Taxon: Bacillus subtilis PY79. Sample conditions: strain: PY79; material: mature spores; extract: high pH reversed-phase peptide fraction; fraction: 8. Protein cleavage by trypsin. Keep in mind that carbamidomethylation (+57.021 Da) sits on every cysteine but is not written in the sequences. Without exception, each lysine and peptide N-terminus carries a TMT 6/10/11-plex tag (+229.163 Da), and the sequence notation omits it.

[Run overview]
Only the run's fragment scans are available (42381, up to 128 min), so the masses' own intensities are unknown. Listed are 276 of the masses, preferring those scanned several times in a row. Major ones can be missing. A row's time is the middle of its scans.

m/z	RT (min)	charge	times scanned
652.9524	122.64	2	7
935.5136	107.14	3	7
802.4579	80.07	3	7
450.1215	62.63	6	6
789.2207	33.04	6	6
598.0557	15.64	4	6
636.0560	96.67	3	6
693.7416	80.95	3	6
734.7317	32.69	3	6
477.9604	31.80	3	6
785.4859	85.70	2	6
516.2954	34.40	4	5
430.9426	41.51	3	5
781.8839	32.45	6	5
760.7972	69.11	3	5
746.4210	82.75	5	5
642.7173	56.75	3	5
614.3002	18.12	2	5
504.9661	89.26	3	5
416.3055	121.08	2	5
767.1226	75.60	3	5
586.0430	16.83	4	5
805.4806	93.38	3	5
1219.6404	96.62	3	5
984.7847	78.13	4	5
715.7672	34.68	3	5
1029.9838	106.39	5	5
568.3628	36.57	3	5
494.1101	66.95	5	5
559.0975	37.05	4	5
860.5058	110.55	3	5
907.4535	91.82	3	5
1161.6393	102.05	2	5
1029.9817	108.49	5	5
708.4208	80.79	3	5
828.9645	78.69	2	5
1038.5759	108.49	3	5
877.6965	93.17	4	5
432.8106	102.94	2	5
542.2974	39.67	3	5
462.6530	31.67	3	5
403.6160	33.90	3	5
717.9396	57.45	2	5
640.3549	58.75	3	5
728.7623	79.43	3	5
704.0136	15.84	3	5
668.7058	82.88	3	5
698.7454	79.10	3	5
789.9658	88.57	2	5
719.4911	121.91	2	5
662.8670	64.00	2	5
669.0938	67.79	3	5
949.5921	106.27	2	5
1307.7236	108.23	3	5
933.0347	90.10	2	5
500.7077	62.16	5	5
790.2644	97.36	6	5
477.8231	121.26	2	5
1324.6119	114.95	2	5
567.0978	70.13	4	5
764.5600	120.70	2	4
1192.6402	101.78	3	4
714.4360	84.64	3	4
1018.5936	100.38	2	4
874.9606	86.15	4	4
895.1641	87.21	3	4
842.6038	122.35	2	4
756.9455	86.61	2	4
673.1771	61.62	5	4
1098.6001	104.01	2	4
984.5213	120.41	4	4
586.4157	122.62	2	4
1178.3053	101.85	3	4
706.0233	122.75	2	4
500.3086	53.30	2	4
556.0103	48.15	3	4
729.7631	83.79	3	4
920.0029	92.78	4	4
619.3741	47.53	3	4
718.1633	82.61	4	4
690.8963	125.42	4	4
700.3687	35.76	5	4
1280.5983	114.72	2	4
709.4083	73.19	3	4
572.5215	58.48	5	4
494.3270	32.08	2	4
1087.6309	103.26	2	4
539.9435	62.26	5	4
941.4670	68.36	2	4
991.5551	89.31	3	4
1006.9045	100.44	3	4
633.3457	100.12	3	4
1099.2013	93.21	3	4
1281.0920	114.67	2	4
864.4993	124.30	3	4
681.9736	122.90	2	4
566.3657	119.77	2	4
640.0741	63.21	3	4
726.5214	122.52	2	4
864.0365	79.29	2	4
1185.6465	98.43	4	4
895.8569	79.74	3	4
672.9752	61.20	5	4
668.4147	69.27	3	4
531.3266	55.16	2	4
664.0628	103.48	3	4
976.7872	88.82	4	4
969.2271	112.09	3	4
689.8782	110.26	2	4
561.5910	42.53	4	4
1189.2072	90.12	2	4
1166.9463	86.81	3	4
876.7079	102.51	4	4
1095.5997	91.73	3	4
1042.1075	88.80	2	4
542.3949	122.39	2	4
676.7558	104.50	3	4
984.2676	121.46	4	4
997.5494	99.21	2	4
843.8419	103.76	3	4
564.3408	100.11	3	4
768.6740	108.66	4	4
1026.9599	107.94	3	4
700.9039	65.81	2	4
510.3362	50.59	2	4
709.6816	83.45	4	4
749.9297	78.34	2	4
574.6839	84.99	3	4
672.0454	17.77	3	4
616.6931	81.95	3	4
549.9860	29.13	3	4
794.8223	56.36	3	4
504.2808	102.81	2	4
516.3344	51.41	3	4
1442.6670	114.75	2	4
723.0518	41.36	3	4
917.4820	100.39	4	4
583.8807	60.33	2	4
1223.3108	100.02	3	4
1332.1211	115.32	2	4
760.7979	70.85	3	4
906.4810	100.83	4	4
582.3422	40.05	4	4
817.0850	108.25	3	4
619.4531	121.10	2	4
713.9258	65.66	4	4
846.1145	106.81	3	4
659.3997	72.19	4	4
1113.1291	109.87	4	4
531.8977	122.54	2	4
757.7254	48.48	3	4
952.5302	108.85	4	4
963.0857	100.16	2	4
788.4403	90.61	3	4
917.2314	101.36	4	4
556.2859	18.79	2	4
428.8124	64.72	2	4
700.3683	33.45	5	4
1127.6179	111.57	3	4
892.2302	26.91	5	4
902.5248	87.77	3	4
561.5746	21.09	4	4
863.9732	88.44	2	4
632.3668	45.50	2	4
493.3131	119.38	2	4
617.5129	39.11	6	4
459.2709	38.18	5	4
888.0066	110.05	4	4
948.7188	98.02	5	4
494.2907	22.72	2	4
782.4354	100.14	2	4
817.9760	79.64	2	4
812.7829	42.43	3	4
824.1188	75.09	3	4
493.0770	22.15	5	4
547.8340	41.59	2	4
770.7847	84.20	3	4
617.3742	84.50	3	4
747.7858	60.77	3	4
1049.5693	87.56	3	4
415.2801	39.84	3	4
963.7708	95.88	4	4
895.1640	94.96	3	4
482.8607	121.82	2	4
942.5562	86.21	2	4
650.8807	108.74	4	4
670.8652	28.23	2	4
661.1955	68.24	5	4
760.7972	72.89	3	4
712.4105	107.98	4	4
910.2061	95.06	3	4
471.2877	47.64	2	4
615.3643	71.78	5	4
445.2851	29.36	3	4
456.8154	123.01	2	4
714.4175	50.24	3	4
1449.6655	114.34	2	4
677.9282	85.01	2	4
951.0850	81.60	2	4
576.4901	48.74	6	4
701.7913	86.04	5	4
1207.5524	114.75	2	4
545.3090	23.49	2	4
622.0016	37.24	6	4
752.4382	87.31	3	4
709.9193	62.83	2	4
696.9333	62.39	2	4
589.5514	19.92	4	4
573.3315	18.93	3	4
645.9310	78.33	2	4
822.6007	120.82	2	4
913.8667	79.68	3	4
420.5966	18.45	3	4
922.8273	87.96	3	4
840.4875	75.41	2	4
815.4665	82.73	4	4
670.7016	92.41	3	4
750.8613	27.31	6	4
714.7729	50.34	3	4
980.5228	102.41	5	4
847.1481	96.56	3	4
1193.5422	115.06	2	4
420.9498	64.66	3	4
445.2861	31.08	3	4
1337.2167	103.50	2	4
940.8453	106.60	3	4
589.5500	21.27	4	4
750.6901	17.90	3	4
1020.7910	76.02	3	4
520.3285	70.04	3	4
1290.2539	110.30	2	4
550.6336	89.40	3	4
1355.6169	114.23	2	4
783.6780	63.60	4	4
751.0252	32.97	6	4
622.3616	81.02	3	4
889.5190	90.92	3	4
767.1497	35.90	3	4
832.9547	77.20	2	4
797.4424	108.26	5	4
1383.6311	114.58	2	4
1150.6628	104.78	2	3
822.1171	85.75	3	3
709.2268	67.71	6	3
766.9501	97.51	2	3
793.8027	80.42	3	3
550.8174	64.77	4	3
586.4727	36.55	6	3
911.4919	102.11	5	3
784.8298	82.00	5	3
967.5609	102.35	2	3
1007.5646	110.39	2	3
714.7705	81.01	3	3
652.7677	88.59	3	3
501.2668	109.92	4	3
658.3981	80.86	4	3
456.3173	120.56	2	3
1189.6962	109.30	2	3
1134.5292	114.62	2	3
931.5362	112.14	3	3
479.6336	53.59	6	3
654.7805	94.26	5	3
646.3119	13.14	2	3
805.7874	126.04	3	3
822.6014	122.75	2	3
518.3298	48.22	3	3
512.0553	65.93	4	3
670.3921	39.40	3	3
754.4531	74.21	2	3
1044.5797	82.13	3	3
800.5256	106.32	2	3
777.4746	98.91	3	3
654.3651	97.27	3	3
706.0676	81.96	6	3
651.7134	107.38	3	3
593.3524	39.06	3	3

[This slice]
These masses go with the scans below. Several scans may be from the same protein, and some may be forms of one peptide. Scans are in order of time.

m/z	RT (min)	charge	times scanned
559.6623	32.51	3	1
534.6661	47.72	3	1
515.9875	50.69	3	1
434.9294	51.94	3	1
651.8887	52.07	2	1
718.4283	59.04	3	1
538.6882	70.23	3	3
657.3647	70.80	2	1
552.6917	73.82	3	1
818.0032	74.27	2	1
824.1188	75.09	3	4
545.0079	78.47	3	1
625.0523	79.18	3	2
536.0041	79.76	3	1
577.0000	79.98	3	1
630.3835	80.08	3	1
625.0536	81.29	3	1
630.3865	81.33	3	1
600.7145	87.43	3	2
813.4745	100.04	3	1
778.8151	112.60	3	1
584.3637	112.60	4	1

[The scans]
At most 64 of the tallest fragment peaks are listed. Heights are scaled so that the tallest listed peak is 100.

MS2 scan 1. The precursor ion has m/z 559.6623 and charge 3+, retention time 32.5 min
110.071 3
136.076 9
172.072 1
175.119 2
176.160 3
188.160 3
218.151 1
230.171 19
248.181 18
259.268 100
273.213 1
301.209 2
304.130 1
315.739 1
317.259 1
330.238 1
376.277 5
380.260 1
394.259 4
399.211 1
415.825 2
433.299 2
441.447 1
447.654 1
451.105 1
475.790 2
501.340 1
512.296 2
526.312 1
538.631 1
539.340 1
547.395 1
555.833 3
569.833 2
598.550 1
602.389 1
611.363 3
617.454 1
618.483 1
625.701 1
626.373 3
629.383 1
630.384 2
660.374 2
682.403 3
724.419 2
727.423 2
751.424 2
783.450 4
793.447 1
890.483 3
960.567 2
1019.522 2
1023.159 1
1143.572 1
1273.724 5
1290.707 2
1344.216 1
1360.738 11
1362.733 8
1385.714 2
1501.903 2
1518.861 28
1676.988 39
Call: AKEYTSYK [90%]
Source protein: Sporulation protein YdcC (ydcC, P96619)
Peaks accounted for:
1676.988: parent
230.171: intact tag
136.076: immonium Y
376.277: y1
394.259: b3^2
626.373: y3
890.483: y5
727.423: y4
475.790: b4^2
569.833: b6^2
1019.522: y6
301.209: b1
526.312: b5^2
539.340: y2
273.213: a1

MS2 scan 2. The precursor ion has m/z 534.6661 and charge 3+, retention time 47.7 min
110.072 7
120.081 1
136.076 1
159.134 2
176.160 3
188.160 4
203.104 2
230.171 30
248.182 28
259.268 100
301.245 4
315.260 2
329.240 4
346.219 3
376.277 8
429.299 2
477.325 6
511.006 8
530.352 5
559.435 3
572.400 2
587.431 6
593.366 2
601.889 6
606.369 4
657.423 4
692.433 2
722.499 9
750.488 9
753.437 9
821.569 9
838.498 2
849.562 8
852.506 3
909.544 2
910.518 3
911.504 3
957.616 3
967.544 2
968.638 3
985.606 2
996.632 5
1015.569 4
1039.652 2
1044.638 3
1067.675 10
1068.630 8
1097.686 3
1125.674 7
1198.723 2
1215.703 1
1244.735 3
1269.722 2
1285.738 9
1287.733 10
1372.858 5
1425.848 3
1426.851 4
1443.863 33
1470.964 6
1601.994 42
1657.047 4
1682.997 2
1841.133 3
Call: KYVFETK [99%]
Source protein: Sporulation protein YdcC (ydcC, P96619)
Peaks accounted for:
1601.994: parent
230.171: intact tag
750.488: b2
821.569: a3
722.499: a2
753.437: y4
376.277: y1
849.562: b3
1125.674: b5
587.431: b1
477.325: y2
996.632: b4
1015.569: y6
606.369: y3
559.435: a1
852.506: y5
1097.686: a5
968.638: a4
120.081: immonium F
136.076: immonium Y

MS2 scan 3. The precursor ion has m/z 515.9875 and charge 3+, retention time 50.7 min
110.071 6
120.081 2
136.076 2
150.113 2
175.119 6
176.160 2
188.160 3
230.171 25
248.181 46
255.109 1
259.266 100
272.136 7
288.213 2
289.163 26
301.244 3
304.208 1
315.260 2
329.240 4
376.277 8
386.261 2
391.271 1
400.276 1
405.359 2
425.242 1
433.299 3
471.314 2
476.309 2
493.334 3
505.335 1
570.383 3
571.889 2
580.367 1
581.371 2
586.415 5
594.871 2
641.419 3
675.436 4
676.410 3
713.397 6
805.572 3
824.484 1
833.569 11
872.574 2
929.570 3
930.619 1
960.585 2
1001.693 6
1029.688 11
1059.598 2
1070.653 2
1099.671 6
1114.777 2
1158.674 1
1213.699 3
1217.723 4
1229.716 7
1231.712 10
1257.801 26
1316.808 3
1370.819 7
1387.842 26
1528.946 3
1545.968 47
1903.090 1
Call: VFKPVIDNR [99%]
Source protein: Thymidine kinase (tdk, Q03221)
Peaks accounted for:
289.163: y2
1257.801: b7
230.171: intact tag
1029.688: b5
833.569: b3
272.136: y2-NH3
1001.693: a5
713.397: y6
175.119: y1
329.240: b1
1217.723: y8
301.244: a1
805.572: a3
476.309: b2
571.889: b6^2
120.081: immonium F
1070.653: y7
930.619: b4
425.242: int PVID

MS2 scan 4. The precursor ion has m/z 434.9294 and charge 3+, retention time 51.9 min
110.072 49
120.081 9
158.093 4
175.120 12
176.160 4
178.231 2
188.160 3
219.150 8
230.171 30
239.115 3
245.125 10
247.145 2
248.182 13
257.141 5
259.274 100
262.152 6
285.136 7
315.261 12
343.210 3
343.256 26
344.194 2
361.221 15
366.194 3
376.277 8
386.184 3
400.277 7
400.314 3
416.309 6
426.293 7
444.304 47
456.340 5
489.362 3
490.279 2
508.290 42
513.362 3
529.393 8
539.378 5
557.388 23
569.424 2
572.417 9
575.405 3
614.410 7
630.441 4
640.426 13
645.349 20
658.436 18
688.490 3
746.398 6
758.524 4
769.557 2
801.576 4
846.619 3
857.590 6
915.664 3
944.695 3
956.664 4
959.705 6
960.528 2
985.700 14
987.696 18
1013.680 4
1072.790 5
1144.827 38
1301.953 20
Call: LTITHFVSR [99%]
Source protein: Dihydrolipoyllysine-residue acetyltransferase component of acetoin cleaving system (acoC, O31550)
Peaks accounted for:
110.072: immonium H
444.304: b2
508.290: y4
230.171: intact tag
343.256: b1
557.388: b3
645.349: y5
658.436: b4
361.221: y3
640.426: b4-H2O
175.120: y1
315.261: a1
245.125: y2-NH3
120.081: immonium F
529.393: a3
219.150: int FV-CO
426.293: b2-H2O
285.136: int HF
746.398: y6
262.152: y2
416.309: a2
539.378: b3-H2O
257.141: int HF-CO
158.093: y1-NH3
630.441: a4
239.115: int TH
343.210: y3-H2O
386.184: int THF
490.279: y4-H2O
344.194: y3-NH3
960.528: y8
247.145: int FV

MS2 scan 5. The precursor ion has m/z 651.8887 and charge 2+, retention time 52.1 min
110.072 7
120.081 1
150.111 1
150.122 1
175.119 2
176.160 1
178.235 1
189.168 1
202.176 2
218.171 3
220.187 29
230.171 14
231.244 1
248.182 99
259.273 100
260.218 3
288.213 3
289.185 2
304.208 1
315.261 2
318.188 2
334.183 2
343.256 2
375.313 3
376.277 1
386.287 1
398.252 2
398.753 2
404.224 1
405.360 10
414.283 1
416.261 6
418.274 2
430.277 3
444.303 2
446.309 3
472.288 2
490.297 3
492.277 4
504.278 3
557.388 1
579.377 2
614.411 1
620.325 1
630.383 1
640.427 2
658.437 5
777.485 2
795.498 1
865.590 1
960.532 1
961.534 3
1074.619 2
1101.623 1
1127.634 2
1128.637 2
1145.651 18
The same neutral mass as scan 4, in a different charge state and at about the same time. The peaks in common include that scan's b1, b2, b3, b4, y1 and y8.
Call: LTITHFVSR [90%]
Source protein: Dihydrolipoyllysine-residue acetyltransferase component of acetoin cleaving system (acoC, O31550)
Peaks accounted for:
230.171: intact tag
110.072: immonium H
658.437: b4
175.119: y1
315.261: a1
343.256: b1
640.427: b4-H2O
777.485: b5-H2O
444.303: b2
398.252: b5^2
557.388: b3
120.081: immonium F
960.532: y8
795.498: b5

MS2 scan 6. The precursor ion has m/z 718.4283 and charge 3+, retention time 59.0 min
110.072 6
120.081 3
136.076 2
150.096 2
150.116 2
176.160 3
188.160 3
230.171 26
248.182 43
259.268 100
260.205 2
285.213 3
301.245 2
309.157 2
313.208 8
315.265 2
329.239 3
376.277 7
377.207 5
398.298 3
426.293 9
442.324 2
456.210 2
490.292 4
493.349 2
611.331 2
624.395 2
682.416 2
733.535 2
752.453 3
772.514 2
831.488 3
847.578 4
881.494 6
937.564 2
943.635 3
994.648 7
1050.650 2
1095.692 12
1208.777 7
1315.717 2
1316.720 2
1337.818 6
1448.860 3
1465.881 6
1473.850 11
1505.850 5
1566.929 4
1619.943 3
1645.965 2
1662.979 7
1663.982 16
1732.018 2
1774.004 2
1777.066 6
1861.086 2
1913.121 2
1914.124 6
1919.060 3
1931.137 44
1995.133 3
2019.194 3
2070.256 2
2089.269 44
Call: M[Oxidation]LPTQEITFNKK [99%]
Source protein: Sporulation protein YdcC (ydcC, P96619)
Peaks accounted for:
230.171: intact tag
1663.982: y10
1095.692: y5
426.293: b2-CH4SO
376.277: y1
994.648: y4
1208.777: y6
881.494: b6-CH4SO
1465.881: y8
1777.066: y11
1337.818: y7
377.207: b1
847.578: y3
1566.929: y9
490.292: b2
120.081: immonium F
1448.860: y8-NH3
752.453: b5-CH4SO
1645.965: y10-H2O
733.535: y2
624.395: b4-CH4SO

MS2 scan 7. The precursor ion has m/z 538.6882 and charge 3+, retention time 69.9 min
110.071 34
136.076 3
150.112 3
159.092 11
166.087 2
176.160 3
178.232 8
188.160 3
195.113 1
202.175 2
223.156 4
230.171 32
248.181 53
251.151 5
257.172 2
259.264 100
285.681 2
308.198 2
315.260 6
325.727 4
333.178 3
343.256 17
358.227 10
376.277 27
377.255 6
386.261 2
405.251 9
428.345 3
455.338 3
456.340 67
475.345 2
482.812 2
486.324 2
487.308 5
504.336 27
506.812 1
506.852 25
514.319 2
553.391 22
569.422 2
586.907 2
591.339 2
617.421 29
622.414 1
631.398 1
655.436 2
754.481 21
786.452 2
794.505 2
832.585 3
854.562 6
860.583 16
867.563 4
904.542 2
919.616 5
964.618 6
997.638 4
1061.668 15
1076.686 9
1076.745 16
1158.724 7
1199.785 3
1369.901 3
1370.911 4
Call: LIPPPLHLQK [99%]
Source protein: Uncharacterized protein YvdQ (yvdQ, O06998)
Peaks accounted for:
456.340: b2
110.071: immonium H
230.171: intact tag
617.421: y3
376.277: y1
504.336: y2
553.391: b3
754.481: y4
343.256: b1
860.583: b6
1061.668: y7
405.251: int IPPP
1158.724: y8
964.618: y6
315.260: a1
487.308: y2-NH3
251.151: int LH
997.638: b7
223.156: int LH-CO
867.563: y5
832.585: a6
428.345: a2
308.198: int IPP
486.324: y2-H2O
482.812: y6^2
195.113: int PP

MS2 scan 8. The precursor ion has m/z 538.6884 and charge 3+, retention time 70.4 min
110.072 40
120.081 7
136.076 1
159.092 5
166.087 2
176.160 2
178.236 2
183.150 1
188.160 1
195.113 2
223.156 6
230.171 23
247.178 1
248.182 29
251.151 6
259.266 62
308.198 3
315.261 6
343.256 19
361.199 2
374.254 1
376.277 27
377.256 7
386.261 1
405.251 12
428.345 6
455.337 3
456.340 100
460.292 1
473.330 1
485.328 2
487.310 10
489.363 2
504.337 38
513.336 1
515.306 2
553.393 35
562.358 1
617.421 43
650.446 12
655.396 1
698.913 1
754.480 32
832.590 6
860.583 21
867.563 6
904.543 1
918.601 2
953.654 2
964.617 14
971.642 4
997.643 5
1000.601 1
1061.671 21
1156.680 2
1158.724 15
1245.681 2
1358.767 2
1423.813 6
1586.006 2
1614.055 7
The same precursor as scan 7. Shared peaks include scan 7's y1, y2, y3, y4, y5, y6, y7 and y8.
Call: LIPPPLHLQK [99%]
Source protein: Uncharacterized protein YvdQ (yvdQ, O06998)
Peaks accounted for:
456.340: b2
617.421: y3
110.072: immonium H
504.337: y2
553.393: b3
754.480: y4
376.277: y1
230.171: intact tag
860.583: b6
1061.671: y7
343.256: b1
1158.724: y8
964.617: y6
650.446: b4
405.251: int IPPP
487.310: y2-NH3
1614.055: parent
832.590: a6
251.151: int LH
315.261: a1
223.156: int LH-CO
867.563: y5
428.345: a2
997.643: b7
308.198: int IPP
195.113: int PP
655.396: int PPPLHL

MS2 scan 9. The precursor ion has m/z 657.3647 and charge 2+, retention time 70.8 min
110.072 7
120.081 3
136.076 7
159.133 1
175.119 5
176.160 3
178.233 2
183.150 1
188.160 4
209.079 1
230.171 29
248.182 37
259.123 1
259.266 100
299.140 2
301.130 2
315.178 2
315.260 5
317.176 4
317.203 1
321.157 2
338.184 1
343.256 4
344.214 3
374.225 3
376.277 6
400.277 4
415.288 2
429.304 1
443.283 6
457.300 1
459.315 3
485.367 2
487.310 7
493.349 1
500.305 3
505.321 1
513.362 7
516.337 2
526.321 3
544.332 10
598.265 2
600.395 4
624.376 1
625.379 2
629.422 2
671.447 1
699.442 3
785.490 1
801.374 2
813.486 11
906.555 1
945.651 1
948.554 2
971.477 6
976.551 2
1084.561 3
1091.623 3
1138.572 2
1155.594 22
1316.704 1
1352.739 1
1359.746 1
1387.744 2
Call: IGLWNYYR [99%]
Source protein: L-Ala--D-Glu endopeptidase (lytH, O32130)
Peaks accounted for:
230.171: intact tag
813.486: b5
513.362: b3
136.076: immonium Y
971.477: y7
315.260: a1
175.119: y1
400.277: b2
343.256: b1
699.442: b4
948.554: a6
321.157: y2-NH3
598.265: y4-NH3
485.367: a3
976.551: b6
801.374: y5
671.447: a4
785.490: a5
338.184: y2

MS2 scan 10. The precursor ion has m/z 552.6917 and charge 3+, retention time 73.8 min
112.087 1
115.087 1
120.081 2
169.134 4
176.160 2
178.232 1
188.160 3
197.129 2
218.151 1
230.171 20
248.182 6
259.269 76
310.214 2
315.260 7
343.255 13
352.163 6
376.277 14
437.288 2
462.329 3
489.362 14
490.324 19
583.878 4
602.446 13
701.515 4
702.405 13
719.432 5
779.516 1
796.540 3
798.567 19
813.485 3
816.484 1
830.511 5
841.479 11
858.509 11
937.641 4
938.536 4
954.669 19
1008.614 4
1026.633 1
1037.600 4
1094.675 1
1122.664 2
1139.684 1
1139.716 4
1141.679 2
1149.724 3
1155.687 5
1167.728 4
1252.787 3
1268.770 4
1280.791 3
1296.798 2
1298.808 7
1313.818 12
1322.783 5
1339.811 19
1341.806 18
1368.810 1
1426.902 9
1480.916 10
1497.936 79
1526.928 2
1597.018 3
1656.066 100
Call: LFPDRPVLLK [99%]
Source protein: Putative amidohydrolase YtcJ (ytcJ, O34355)
Peaks accounted for:
1656.066: parent
230.171: intact tag
954.669: y6
490.324: b2
798.567: y5
489.362: y2
376.277: y1
343.255: b1
702.405: b4
602.446: y3
1313.818: y9
841.479: b5-NH3
858.509: b5
315.260: a1
830.511: a5
937.641: y6-NH3
938.536: b6-NH3
701.515: y4
583.878: y8^2
1037.600: b7-NH3
1280.791: b9
1149.724: y8-NH3
462.329: a2
1296.798: y9-NH3
310.214: int PVL
120.081: immonium F
112.087: immonium R-NH3

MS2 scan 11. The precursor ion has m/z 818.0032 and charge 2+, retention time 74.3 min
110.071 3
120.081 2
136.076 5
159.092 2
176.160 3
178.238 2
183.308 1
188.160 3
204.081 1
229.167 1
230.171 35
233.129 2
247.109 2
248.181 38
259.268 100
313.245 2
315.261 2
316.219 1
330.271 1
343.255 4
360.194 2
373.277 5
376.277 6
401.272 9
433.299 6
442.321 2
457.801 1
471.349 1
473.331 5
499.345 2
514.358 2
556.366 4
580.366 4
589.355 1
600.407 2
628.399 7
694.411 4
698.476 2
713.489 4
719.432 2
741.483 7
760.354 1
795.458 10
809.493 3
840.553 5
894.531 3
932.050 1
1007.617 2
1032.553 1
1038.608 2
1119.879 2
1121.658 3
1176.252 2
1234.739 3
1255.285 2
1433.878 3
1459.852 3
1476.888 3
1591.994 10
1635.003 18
Call: LREIVSFANK [90%]
Source protein: Carbohydrate kinase family protein (ydjE, A0AC61YXB9)
Peaks accounted for:
230.171: intact tag
1635.003: parent
795.458: y5
628.399: b3
741.483: b4
376.277: y1
840.553: b5
343.255: b1
713.489: a4
894.531: y6
809.493: parent-NH3^2
315.261: a1
600.407: a3
120.081: immonium F
1007.617: y7

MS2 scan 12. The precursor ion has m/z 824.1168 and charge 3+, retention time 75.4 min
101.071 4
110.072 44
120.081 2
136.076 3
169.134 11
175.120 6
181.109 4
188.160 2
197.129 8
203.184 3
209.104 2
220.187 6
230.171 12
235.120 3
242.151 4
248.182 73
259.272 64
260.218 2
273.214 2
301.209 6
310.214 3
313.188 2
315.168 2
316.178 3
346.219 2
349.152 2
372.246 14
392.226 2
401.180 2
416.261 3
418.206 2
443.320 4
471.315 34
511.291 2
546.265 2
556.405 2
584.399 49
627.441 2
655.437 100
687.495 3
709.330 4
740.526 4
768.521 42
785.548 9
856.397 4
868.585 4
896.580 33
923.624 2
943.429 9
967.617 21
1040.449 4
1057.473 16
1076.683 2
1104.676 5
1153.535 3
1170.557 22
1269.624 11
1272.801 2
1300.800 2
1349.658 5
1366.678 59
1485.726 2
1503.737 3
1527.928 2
Call: AAVLALQAHPVLNSFYQNER [99%]
Source protein: Dihydrolipoyllysine-residue acetyltransferase component of acetoin cleaving system (acoC, O31550)
Peaks accounted for:
655.437: b5
1366.678: y11
584.399: b4
110.072: immonium H
768.521: b6
471.315: b3
896.580: b7
1170.557: y9
967.617: b8
1057.473: y8
372.246: b2
230.171: intact tag
169.134: int PV-CO
1269.624: y10
943.429: y7
197.129: int PV
175.120: y1
301.209: b1
1349.658: y11-NH3
1104.676: b9
709.330: y5
181.109: int AH-CO
1040.449: y8-NH3
856.397: y6
101.071: immonium Q
868.585: a7
242.151: int LQ
443.320: a3
740.526: a6
1153.535: y9-NH3
310.214: int PVL
136.076: immonium Y
235.120: int HP
1503.737: y12
401.180: y3-NH3
209.104: int AH
1485.726: y12-H2O
313.188: int ALQ
349.152: int NSF
315.168: int LNS
627.441: a5
418.206: y3
1076.683: a9
1300.800: b11
546.265: y4
1527.928: b13
556.405: a4
511.291: int PVLNS
120.081: immonium F
1272.801: a11
273.214: a1

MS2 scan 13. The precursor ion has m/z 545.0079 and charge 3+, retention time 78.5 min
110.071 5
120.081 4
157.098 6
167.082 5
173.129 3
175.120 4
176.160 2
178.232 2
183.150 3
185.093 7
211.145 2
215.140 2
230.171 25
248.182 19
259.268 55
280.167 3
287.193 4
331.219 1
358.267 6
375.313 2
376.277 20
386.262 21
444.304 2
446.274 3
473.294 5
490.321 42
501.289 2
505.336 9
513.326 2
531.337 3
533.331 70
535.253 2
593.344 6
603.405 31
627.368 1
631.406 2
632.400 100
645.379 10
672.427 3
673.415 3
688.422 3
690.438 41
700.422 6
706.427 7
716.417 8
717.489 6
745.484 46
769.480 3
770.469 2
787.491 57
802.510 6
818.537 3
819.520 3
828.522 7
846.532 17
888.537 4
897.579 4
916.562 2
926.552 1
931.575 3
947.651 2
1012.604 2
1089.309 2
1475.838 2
Call: GVFVLTPSLNK [99%]
Source protein: Sporulation protein YdcC (ydcC, P96619)
Peaks accounted for:
632.400: b4
533.331: b3
787.491: y5
745.484: b5
490.321: y2
690.438: y4
603.405: y3
230.171: intact tag
386.262: b2
376.277: y1
846.532: b6
505.336: a3
185.093: int PS
828.522: b6-H2O
157.098: int PS-CO
358.267: a2
717.489: a5
473.294: y2-NH3
167.082: int PS-H2O
888.537: y6
120.081: immonium F
287.193: b1
672.427: y4-H2O
818.537: a6
673.415: y4-NH3
769.480: y5-H2O
215.140: int LT
770.469: y5-NH3
1012.604: b8-H2O

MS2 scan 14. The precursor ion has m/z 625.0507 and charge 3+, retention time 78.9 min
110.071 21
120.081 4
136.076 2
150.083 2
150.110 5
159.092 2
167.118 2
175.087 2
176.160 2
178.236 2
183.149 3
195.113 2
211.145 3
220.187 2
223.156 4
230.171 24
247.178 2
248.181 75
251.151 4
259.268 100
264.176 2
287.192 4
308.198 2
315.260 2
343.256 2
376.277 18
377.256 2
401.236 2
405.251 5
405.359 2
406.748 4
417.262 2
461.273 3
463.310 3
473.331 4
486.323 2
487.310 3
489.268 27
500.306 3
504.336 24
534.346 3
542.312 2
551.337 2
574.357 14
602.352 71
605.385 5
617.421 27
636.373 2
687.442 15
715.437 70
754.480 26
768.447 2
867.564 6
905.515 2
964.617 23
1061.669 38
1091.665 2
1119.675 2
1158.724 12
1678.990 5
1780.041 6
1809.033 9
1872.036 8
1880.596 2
Relative to scan 8, the neutral mass is about 259.09 Da heavier. Shared peaks include scan 8's y1, y2, y3, y4, y5, y6, y7 and y8. Moved by the same mass: scan 8's b1 to 602.352 (b3 here), b2 to 715.437 (b4 here), b6 to 1119.675 (b8 here).
Call: GW[Oxidation]LIPPPLHLQK [90%]
Source protein: Uncharacterized protein YvdQ (yvdQ, O06998)
Peaks accounted for:
602.352: b3
715.437: b4
1061.669: y7
489.268: b2
617.421: y3
754.480: y4
230.171: intact tag
504.336: y2
964.617: y6
110.071: immonium H
376.277: y1
687.442: a4
574.357: a3
1158.724: y8
867.564: y5
405.251: int IPPP
287.192: b1
251.151: int LH
223.156: int LH-CO
487.310: y2-NH3
183.149: int IP-CO
461.273: a2
211.145: int IP
159.092: immonium W
308.198: int IPP
1119.675: b8
486.323: y2-H2O
167.118: int PP-CO
195.113: int PP
542.312: int PPPLH

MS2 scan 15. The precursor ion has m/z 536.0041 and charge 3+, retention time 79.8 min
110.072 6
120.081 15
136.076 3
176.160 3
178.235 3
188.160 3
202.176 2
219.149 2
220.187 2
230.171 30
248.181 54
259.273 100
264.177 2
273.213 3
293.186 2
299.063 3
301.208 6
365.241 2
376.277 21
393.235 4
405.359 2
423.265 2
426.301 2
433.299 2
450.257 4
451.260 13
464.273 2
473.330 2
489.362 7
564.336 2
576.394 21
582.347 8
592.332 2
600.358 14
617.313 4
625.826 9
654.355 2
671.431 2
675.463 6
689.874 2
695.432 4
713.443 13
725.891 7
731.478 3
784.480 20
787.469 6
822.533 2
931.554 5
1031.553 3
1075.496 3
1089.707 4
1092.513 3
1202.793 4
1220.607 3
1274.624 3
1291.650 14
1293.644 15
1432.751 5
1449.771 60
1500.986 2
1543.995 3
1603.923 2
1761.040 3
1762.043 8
Call: APTTLAFVSLK [99%]
Source protein: Carbohydrate kinase family protein (ydjE, A0AC61YXB9)
Peaks accounted for:
230.171: intact tag
576.394: y3
376.277: y1
784.480: b6
120.081: immonium F
600.358: b4
713.443: b5
582.347: b4-H2O
489.362: y2
301.208: b1
675.463: y4
931.554: b7
695.432: b5-H2O
273.213: a1
822.533: y5

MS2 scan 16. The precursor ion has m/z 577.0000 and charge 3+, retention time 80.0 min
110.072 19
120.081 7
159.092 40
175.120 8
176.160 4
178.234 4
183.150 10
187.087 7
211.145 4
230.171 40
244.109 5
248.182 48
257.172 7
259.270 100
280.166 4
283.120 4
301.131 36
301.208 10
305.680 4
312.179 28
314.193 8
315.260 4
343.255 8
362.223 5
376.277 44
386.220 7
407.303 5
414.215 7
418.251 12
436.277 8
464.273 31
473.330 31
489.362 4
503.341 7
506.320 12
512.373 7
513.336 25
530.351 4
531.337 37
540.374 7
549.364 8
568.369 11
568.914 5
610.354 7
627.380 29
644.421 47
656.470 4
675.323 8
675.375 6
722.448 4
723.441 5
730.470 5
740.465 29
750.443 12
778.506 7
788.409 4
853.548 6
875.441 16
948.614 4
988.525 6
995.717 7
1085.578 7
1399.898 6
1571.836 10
Call: STILPLSLTFDHR [99%]
Source protein: Dihydrolipoyllysine-residue acetyltransferase component of acetoin cleaving system (acoC, O31550)
Peaks accounted for:
644.421: b4
230.171: intact tag
531.337: b3
312.179: y2
110.072: immonium H
875.441: y7
418.251: b2
175.120: y1
675.323: y5
120.081: immonium F
503.341: a3
1085.578: y9
988.525: y8
788.409: y6

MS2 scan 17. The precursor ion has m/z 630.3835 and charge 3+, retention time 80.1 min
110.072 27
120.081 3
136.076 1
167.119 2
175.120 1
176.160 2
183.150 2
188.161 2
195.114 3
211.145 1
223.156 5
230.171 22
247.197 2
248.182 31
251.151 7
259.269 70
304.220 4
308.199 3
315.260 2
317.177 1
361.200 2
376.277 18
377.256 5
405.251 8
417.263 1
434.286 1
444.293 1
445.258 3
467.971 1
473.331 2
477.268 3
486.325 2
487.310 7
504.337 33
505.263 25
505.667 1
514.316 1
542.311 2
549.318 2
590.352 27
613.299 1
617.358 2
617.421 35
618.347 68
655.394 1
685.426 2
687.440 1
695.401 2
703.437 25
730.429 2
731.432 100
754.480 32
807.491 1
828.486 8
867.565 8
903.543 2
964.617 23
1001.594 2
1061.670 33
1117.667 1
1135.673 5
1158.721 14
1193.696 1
Against scan 14, this peptide measures about 16.00 Da heavier. Shared peaks include that scan's y1, y2, y3, y4, y5, y6, y7 and y8. Shifted by that mass: that scan's b2 to 505.263, b3 to 618.347, b4 to 731.432, b8 to 1135.673.
Call: GW[Dioxidation]LIPPPLHLQK [90%]
Source protein: Uncharacterized protein YvdQ (yvdQ, O06998)
Peaks accounted for:
731.432: b4
618.347: b3
617.421: y3
1061.670: y7
504.337: y2
754.480: y4
110.072: immonium H
590.352: a3
505.263: b2
703.437: a4
964.617: y6
230.171: intact tag
376.277: y1
1158.721: y8
867.565: y5
828.486: b5
405.251: int IPPP
251.151: int LH
487.310: y2-NH3
223.156: int LH-CO
1135.673: b8
308.199: int IPP
477.268: a2
195.114: int PP
445.258: int PPLH
486.325: y2-H2O
167.119: int PP-CO
183.150: int IP-CO
542.311: int PPPLH
211.145: int IP
655.394: int PPPLHL
1117.667: b8-H2O
434.286: y5^2

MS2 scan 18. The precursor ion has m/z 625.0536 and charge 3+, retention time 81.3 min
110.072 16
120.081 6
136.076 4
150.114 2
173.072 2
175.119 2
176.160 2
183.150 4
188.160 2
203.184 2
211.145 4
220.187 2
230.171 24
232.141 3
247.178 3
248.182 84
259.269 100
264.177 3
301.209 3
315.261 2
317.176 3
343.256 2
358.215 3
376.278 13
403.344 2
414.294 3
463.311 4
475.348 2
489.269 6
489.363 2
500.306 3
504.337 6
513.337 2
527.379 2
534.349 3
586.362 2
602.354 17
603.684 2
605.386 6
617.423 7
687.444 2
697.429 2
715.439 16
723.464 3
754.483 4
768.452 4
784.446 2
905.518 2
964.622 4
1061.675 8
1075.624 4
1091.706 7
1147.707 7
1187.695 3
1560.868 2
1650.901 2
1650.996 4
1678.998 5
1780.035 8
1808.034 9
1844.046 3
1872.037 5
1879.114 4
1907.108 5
The same precursor as scan 14, but 2 min later. The peaks in common include scan 14's b3, b4, y1, y2, y3, y4, y6 and y7.
Call: GW[Oxidation]LIPPPLHLQK [75%]
Source protein: Uncharacterized protein YvdQ (yvdQ, O06998), if the peptide is right
Peaks accounted for:
230.171: intact tag
602.354: b3
110.072: immonium H
715.439: b4
376.278: y1
1061.675: y7
617.423: y3
504.337: y2
489.269: b2
964.622: y6
754.483: y4
697.429: b4-H2O
687.444: a4

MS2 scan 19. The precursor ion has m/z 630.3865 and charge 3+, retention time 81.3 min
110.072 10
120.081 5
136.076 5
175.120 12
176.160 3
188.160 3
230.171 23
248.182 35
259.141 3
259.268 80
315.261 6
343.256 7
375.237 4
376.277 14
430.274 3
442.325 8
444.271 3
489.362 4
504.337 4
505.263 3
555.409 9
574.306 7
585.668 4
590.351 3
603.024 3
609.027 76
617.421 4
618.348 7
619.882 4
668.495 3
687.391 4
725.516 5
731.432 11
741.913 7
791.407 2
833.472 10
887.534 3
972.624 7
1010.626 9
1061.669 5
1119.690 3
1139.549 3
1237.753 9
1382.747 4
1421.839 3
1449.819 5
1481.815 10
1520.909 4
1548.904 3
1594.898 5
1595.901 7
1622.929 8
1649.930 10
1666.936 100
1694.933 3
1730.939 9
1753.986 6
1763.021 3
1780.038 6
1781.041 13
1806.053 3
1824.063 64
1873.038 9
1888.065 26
Call: GW[Dioxidation]LIPPPLHLQK [40%]
Source protein: Uncharacterized protein YvdQ (yvdQ, O06998), if the peptide is right
Peaks accounted for:
230.171: intact tag
376.277: y1
731.432: b4
110.072: immonium H
618.348: b3
1061.669: y7
504.337: y2
617.421: y3
505.263: b2
590.351: a3

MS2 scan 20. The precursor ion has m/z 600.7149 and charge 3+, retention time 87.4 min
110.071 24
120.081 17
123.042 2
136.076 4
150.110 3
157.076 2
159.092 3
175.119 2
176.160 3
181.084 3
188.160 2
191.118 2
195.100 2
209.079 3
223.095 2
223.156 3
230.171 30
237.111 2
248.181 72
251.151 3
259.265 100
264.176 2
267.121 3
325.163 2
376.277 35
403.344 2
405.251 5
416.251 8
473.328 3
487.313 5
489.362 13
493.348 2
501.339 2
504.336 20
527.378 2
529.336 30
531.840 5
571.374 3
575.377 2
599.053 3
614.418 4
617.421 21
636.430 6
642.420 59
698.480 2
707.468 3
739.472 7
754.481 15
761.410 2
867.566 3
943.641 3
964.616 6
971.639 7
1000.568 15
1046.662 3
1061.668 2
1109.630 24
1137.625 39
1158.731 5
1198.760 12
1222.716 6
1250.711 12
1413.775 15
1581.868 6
Relative to scan 8, the neutral mass is about 186.08 Da heavier. The peaks in common include that scan's y1, y2, y3, y4, y5, y6, y7 and y8. Moved by the same mass: scan 8's b1 to 529.336 (b2 here), b2 to 642.420 (b3 here), b3 to 739.472 (b4 here), b6 to 1046.662 (b7 here).
Call: WLIPPPLHLQK [99%]
Source protein: Uncharacterized protein YvdQ (yvdQ, O06998)
Peaks accounted for:
642.420: b3
376.277: y1
230.171: intact tag
529.336: b2
110.071: immonium H
617.421: y3
504.336: y2
754.481: y4
416.251: b1
739.472: b4
964.616: y6
1158.731: y8
487.313: y2-NH3
405.251: int IPPP
867.566: y5
159.092: immonium W
1046.662: b7
1061.668: y7
501.339: a2

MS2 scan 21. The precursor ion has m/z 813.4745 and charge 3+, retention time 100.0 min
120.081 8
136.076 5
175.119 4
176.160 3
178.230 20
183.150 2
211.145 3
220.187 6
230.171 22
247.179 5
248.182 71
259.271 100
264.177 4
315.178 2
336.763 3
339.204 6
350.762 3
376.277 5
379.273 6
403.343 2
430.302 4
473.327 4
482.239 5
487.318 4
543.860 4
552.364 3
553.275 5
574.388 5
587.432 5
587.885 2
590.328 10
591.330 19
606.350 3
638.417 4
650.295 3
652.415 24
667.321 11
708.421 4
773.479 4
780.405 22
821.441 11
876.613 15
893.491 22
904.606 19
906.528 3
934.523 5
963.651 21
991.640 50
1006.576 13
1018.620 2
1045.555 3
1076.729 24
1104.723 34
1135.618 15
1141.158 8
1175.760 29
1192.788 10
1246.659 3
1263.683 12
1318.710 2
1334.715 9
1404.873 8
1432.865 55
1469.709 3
Call: KLGFSLAQEILLNAGSYR [99%]
Source protein: Bacillaene synthase decarboxylase PksI (pksI, P40802)
Peaks accounted for:
1432.865: b9
991.640: b5
1104.723: b6
1175.760: b7
1076.729: a6
652.415: b8^2
780.405: y7
893.491: y8
230.171: intact tag
963.651: a5
904.606: b4
876.613: a4
1135.618: y10
1006.576: y9
1263.683: y11
667.321: y6
1334.715: y12
120.081: immonium F
1404.873: a9
379.273: b3^2
553.275: y5
587.432: b1
136.076: immonium Y
482.239: y4
175.119: y1
773.479: b10^2
543.860: b6-H2O^2
708.421: b9-NH3^2
487.318: b5-H2O^2
650.295: y6-NH3
1246.659: y11-NH3
350.762: b2^2

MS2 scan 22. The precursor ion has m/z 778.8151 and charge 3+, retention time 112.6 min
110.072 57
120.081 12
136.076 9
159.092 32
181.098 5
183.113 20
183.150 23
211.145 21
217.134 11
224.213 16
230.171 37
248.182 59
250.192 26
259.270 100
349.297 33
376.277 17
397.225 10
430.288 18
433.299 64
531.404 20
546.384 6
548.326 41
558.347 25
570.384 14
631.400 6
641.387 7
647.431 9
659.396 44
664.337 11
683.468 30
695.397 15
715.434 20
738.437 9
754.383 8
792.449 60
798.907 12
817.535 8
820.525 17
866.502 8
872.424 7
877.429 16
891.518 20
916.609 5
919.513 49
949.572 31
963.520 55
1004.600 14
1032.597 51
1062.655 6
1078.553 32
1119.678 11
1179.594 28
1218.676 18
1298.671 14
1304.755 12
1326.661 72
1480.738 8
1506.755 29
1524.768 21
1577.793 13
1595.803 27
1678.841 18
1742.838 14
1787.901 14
Call: GVAILHEIGANIVAVTLGK with an M+1 precursor [98%]
Source protein: Carbohydrate kinase family protein (ydjE, A0AC61YXB9)
Peaks accounted for:
433.299: y2
110.072: immonium H
230.171: intact tag
949.572: b7
683.468: b5
820.525: b6
376.277: y1
570.384: b4
1304.755: b11
1119.678: b9
647.431: y4
817.535: y6
1062.655: b8
546.384: y3
916.609: y7

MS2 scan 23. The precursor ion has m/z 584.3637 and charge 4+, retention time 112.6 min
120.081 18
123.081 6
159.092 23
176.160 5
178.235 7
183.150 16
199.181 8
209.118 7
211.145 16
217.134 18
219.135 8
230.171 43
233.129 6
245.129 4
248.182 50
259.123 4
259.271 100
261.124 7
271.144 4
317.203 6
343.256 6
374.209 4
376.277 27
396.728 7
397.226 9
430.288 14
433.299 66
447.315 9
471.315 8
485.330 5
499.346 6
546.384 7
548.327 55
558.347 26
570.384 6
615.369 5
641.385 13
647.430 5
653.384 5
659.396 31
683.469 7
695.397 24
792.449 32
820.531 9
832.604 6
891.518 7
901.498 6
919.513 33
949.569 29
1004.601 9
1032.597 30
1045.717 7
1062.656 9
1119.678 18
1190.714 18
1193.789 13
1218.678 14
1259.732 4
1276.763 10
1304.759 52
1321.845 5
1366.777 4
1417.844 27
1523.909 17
Call: GVAILHEIGANIVAVTLGK with an M+1 precursor [98%]
Source protein: Carbohydrate kinase family protein (ydjE, A0AC61YXB9)
Peaks accounted for:
433.299: y2
1304.759: b11
230.171: intact tag
949.569: b7
1417.844: b12
376.277: y1
1119.678: b9
1190.714: b10
1276.763: a11
820.531: b6
1062.656: b8
546.384: y3
683.469: b5
570.384: b4
647.430: y4

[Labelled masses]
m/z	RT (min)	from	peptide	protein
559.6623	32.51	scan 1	AKEYTSYK	ydcC
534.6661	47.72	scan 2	KYVFETK	ydcC
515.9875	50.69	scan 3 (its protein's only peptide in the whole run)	VFKPVIDNR	tdk (rests on one peptide)
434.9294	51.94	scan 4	LTITHFVSR	acoC
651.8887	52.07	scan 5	LTITHFVSR	acoC
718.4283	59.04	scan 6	M[Oxidation]LPTQEITFNKK	ydcC
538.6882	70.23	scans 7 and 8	LIPPPLHLQK	yvdQ
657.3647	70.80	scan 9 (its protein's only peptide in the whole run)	IGLWNYYR	lytH (rests on one peptide)
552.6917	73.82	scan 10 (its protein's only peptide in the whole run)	LFPDRPVLLK	ytcJ (rests on one peptide)
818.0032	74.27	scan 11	LREIVSFANK	ydjE
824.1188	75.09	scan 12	AAVLALQAHPVLNSFYQNER	acoC
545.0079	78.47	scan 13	GVFVLTPSLNK	ydcC
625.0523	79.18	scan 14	GW[Oxidation]LIPPPLHLQK	yvdQ
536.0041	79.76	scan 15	APTTLAFVSLK	ydjE
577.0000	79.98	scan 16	STILPLSLTFDHR	acoC
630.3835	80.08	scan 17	GW[Dioxidation]LIPPPLHLQK	yvdQ
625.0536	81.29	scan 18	GW[Oxidation]LIPPPLHLQK (uncertain)	yvdQ, if the peptide is right
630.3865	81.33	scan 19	GW[Dioxidation]LIPPPLHLQK (only a guess)	yvdQ, if the peptide is right
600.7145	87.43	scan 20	WLIPPPLHLQK	yvdQ
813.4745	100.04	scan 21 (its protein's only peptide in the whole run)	KLGFSLAQEILLNAGSYR	pksI (rests on one peptide)
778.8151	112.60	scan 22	GVAILHEIGANIVAVTLGK with an M+1 precursor	ydjE
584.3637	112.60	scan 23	GVAILHEIGANIVAVTLGK with an M+1 precursor	ydjE

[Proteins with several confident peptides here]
- Scans 1, 2, 6 and 13: 4 peptides of Sporulation protein YdcC (ydcC, P96619). These scans cover residues 40-47, 96-106, 145-151 and 159-170 of its 338 residues.
- Scans 4, 5, 12 and 16: 3 peptides of Dihydrolipoyllysine-residue acetyltransferase component of acetoin cleaving system (acoC, O31550). These scans cover residues 227-255 and 360-372 of its 398 residues.
- Scans 7, 8, 14, 17 and 20: 3 peptides of Uncharacterized protein YvdQ (yvdQ, O06998). These scans cover residues 155-166 of its 170 residues. Scans 18 and 19 may belong here too.
- Scans 11, 15, 22 and 23: 3 peptides of Carbohydrate kinase family protein (ydjE, A0AC61YXB9). These scans cover residues 88-98, 213-231 and 286-295 of its 320 residues.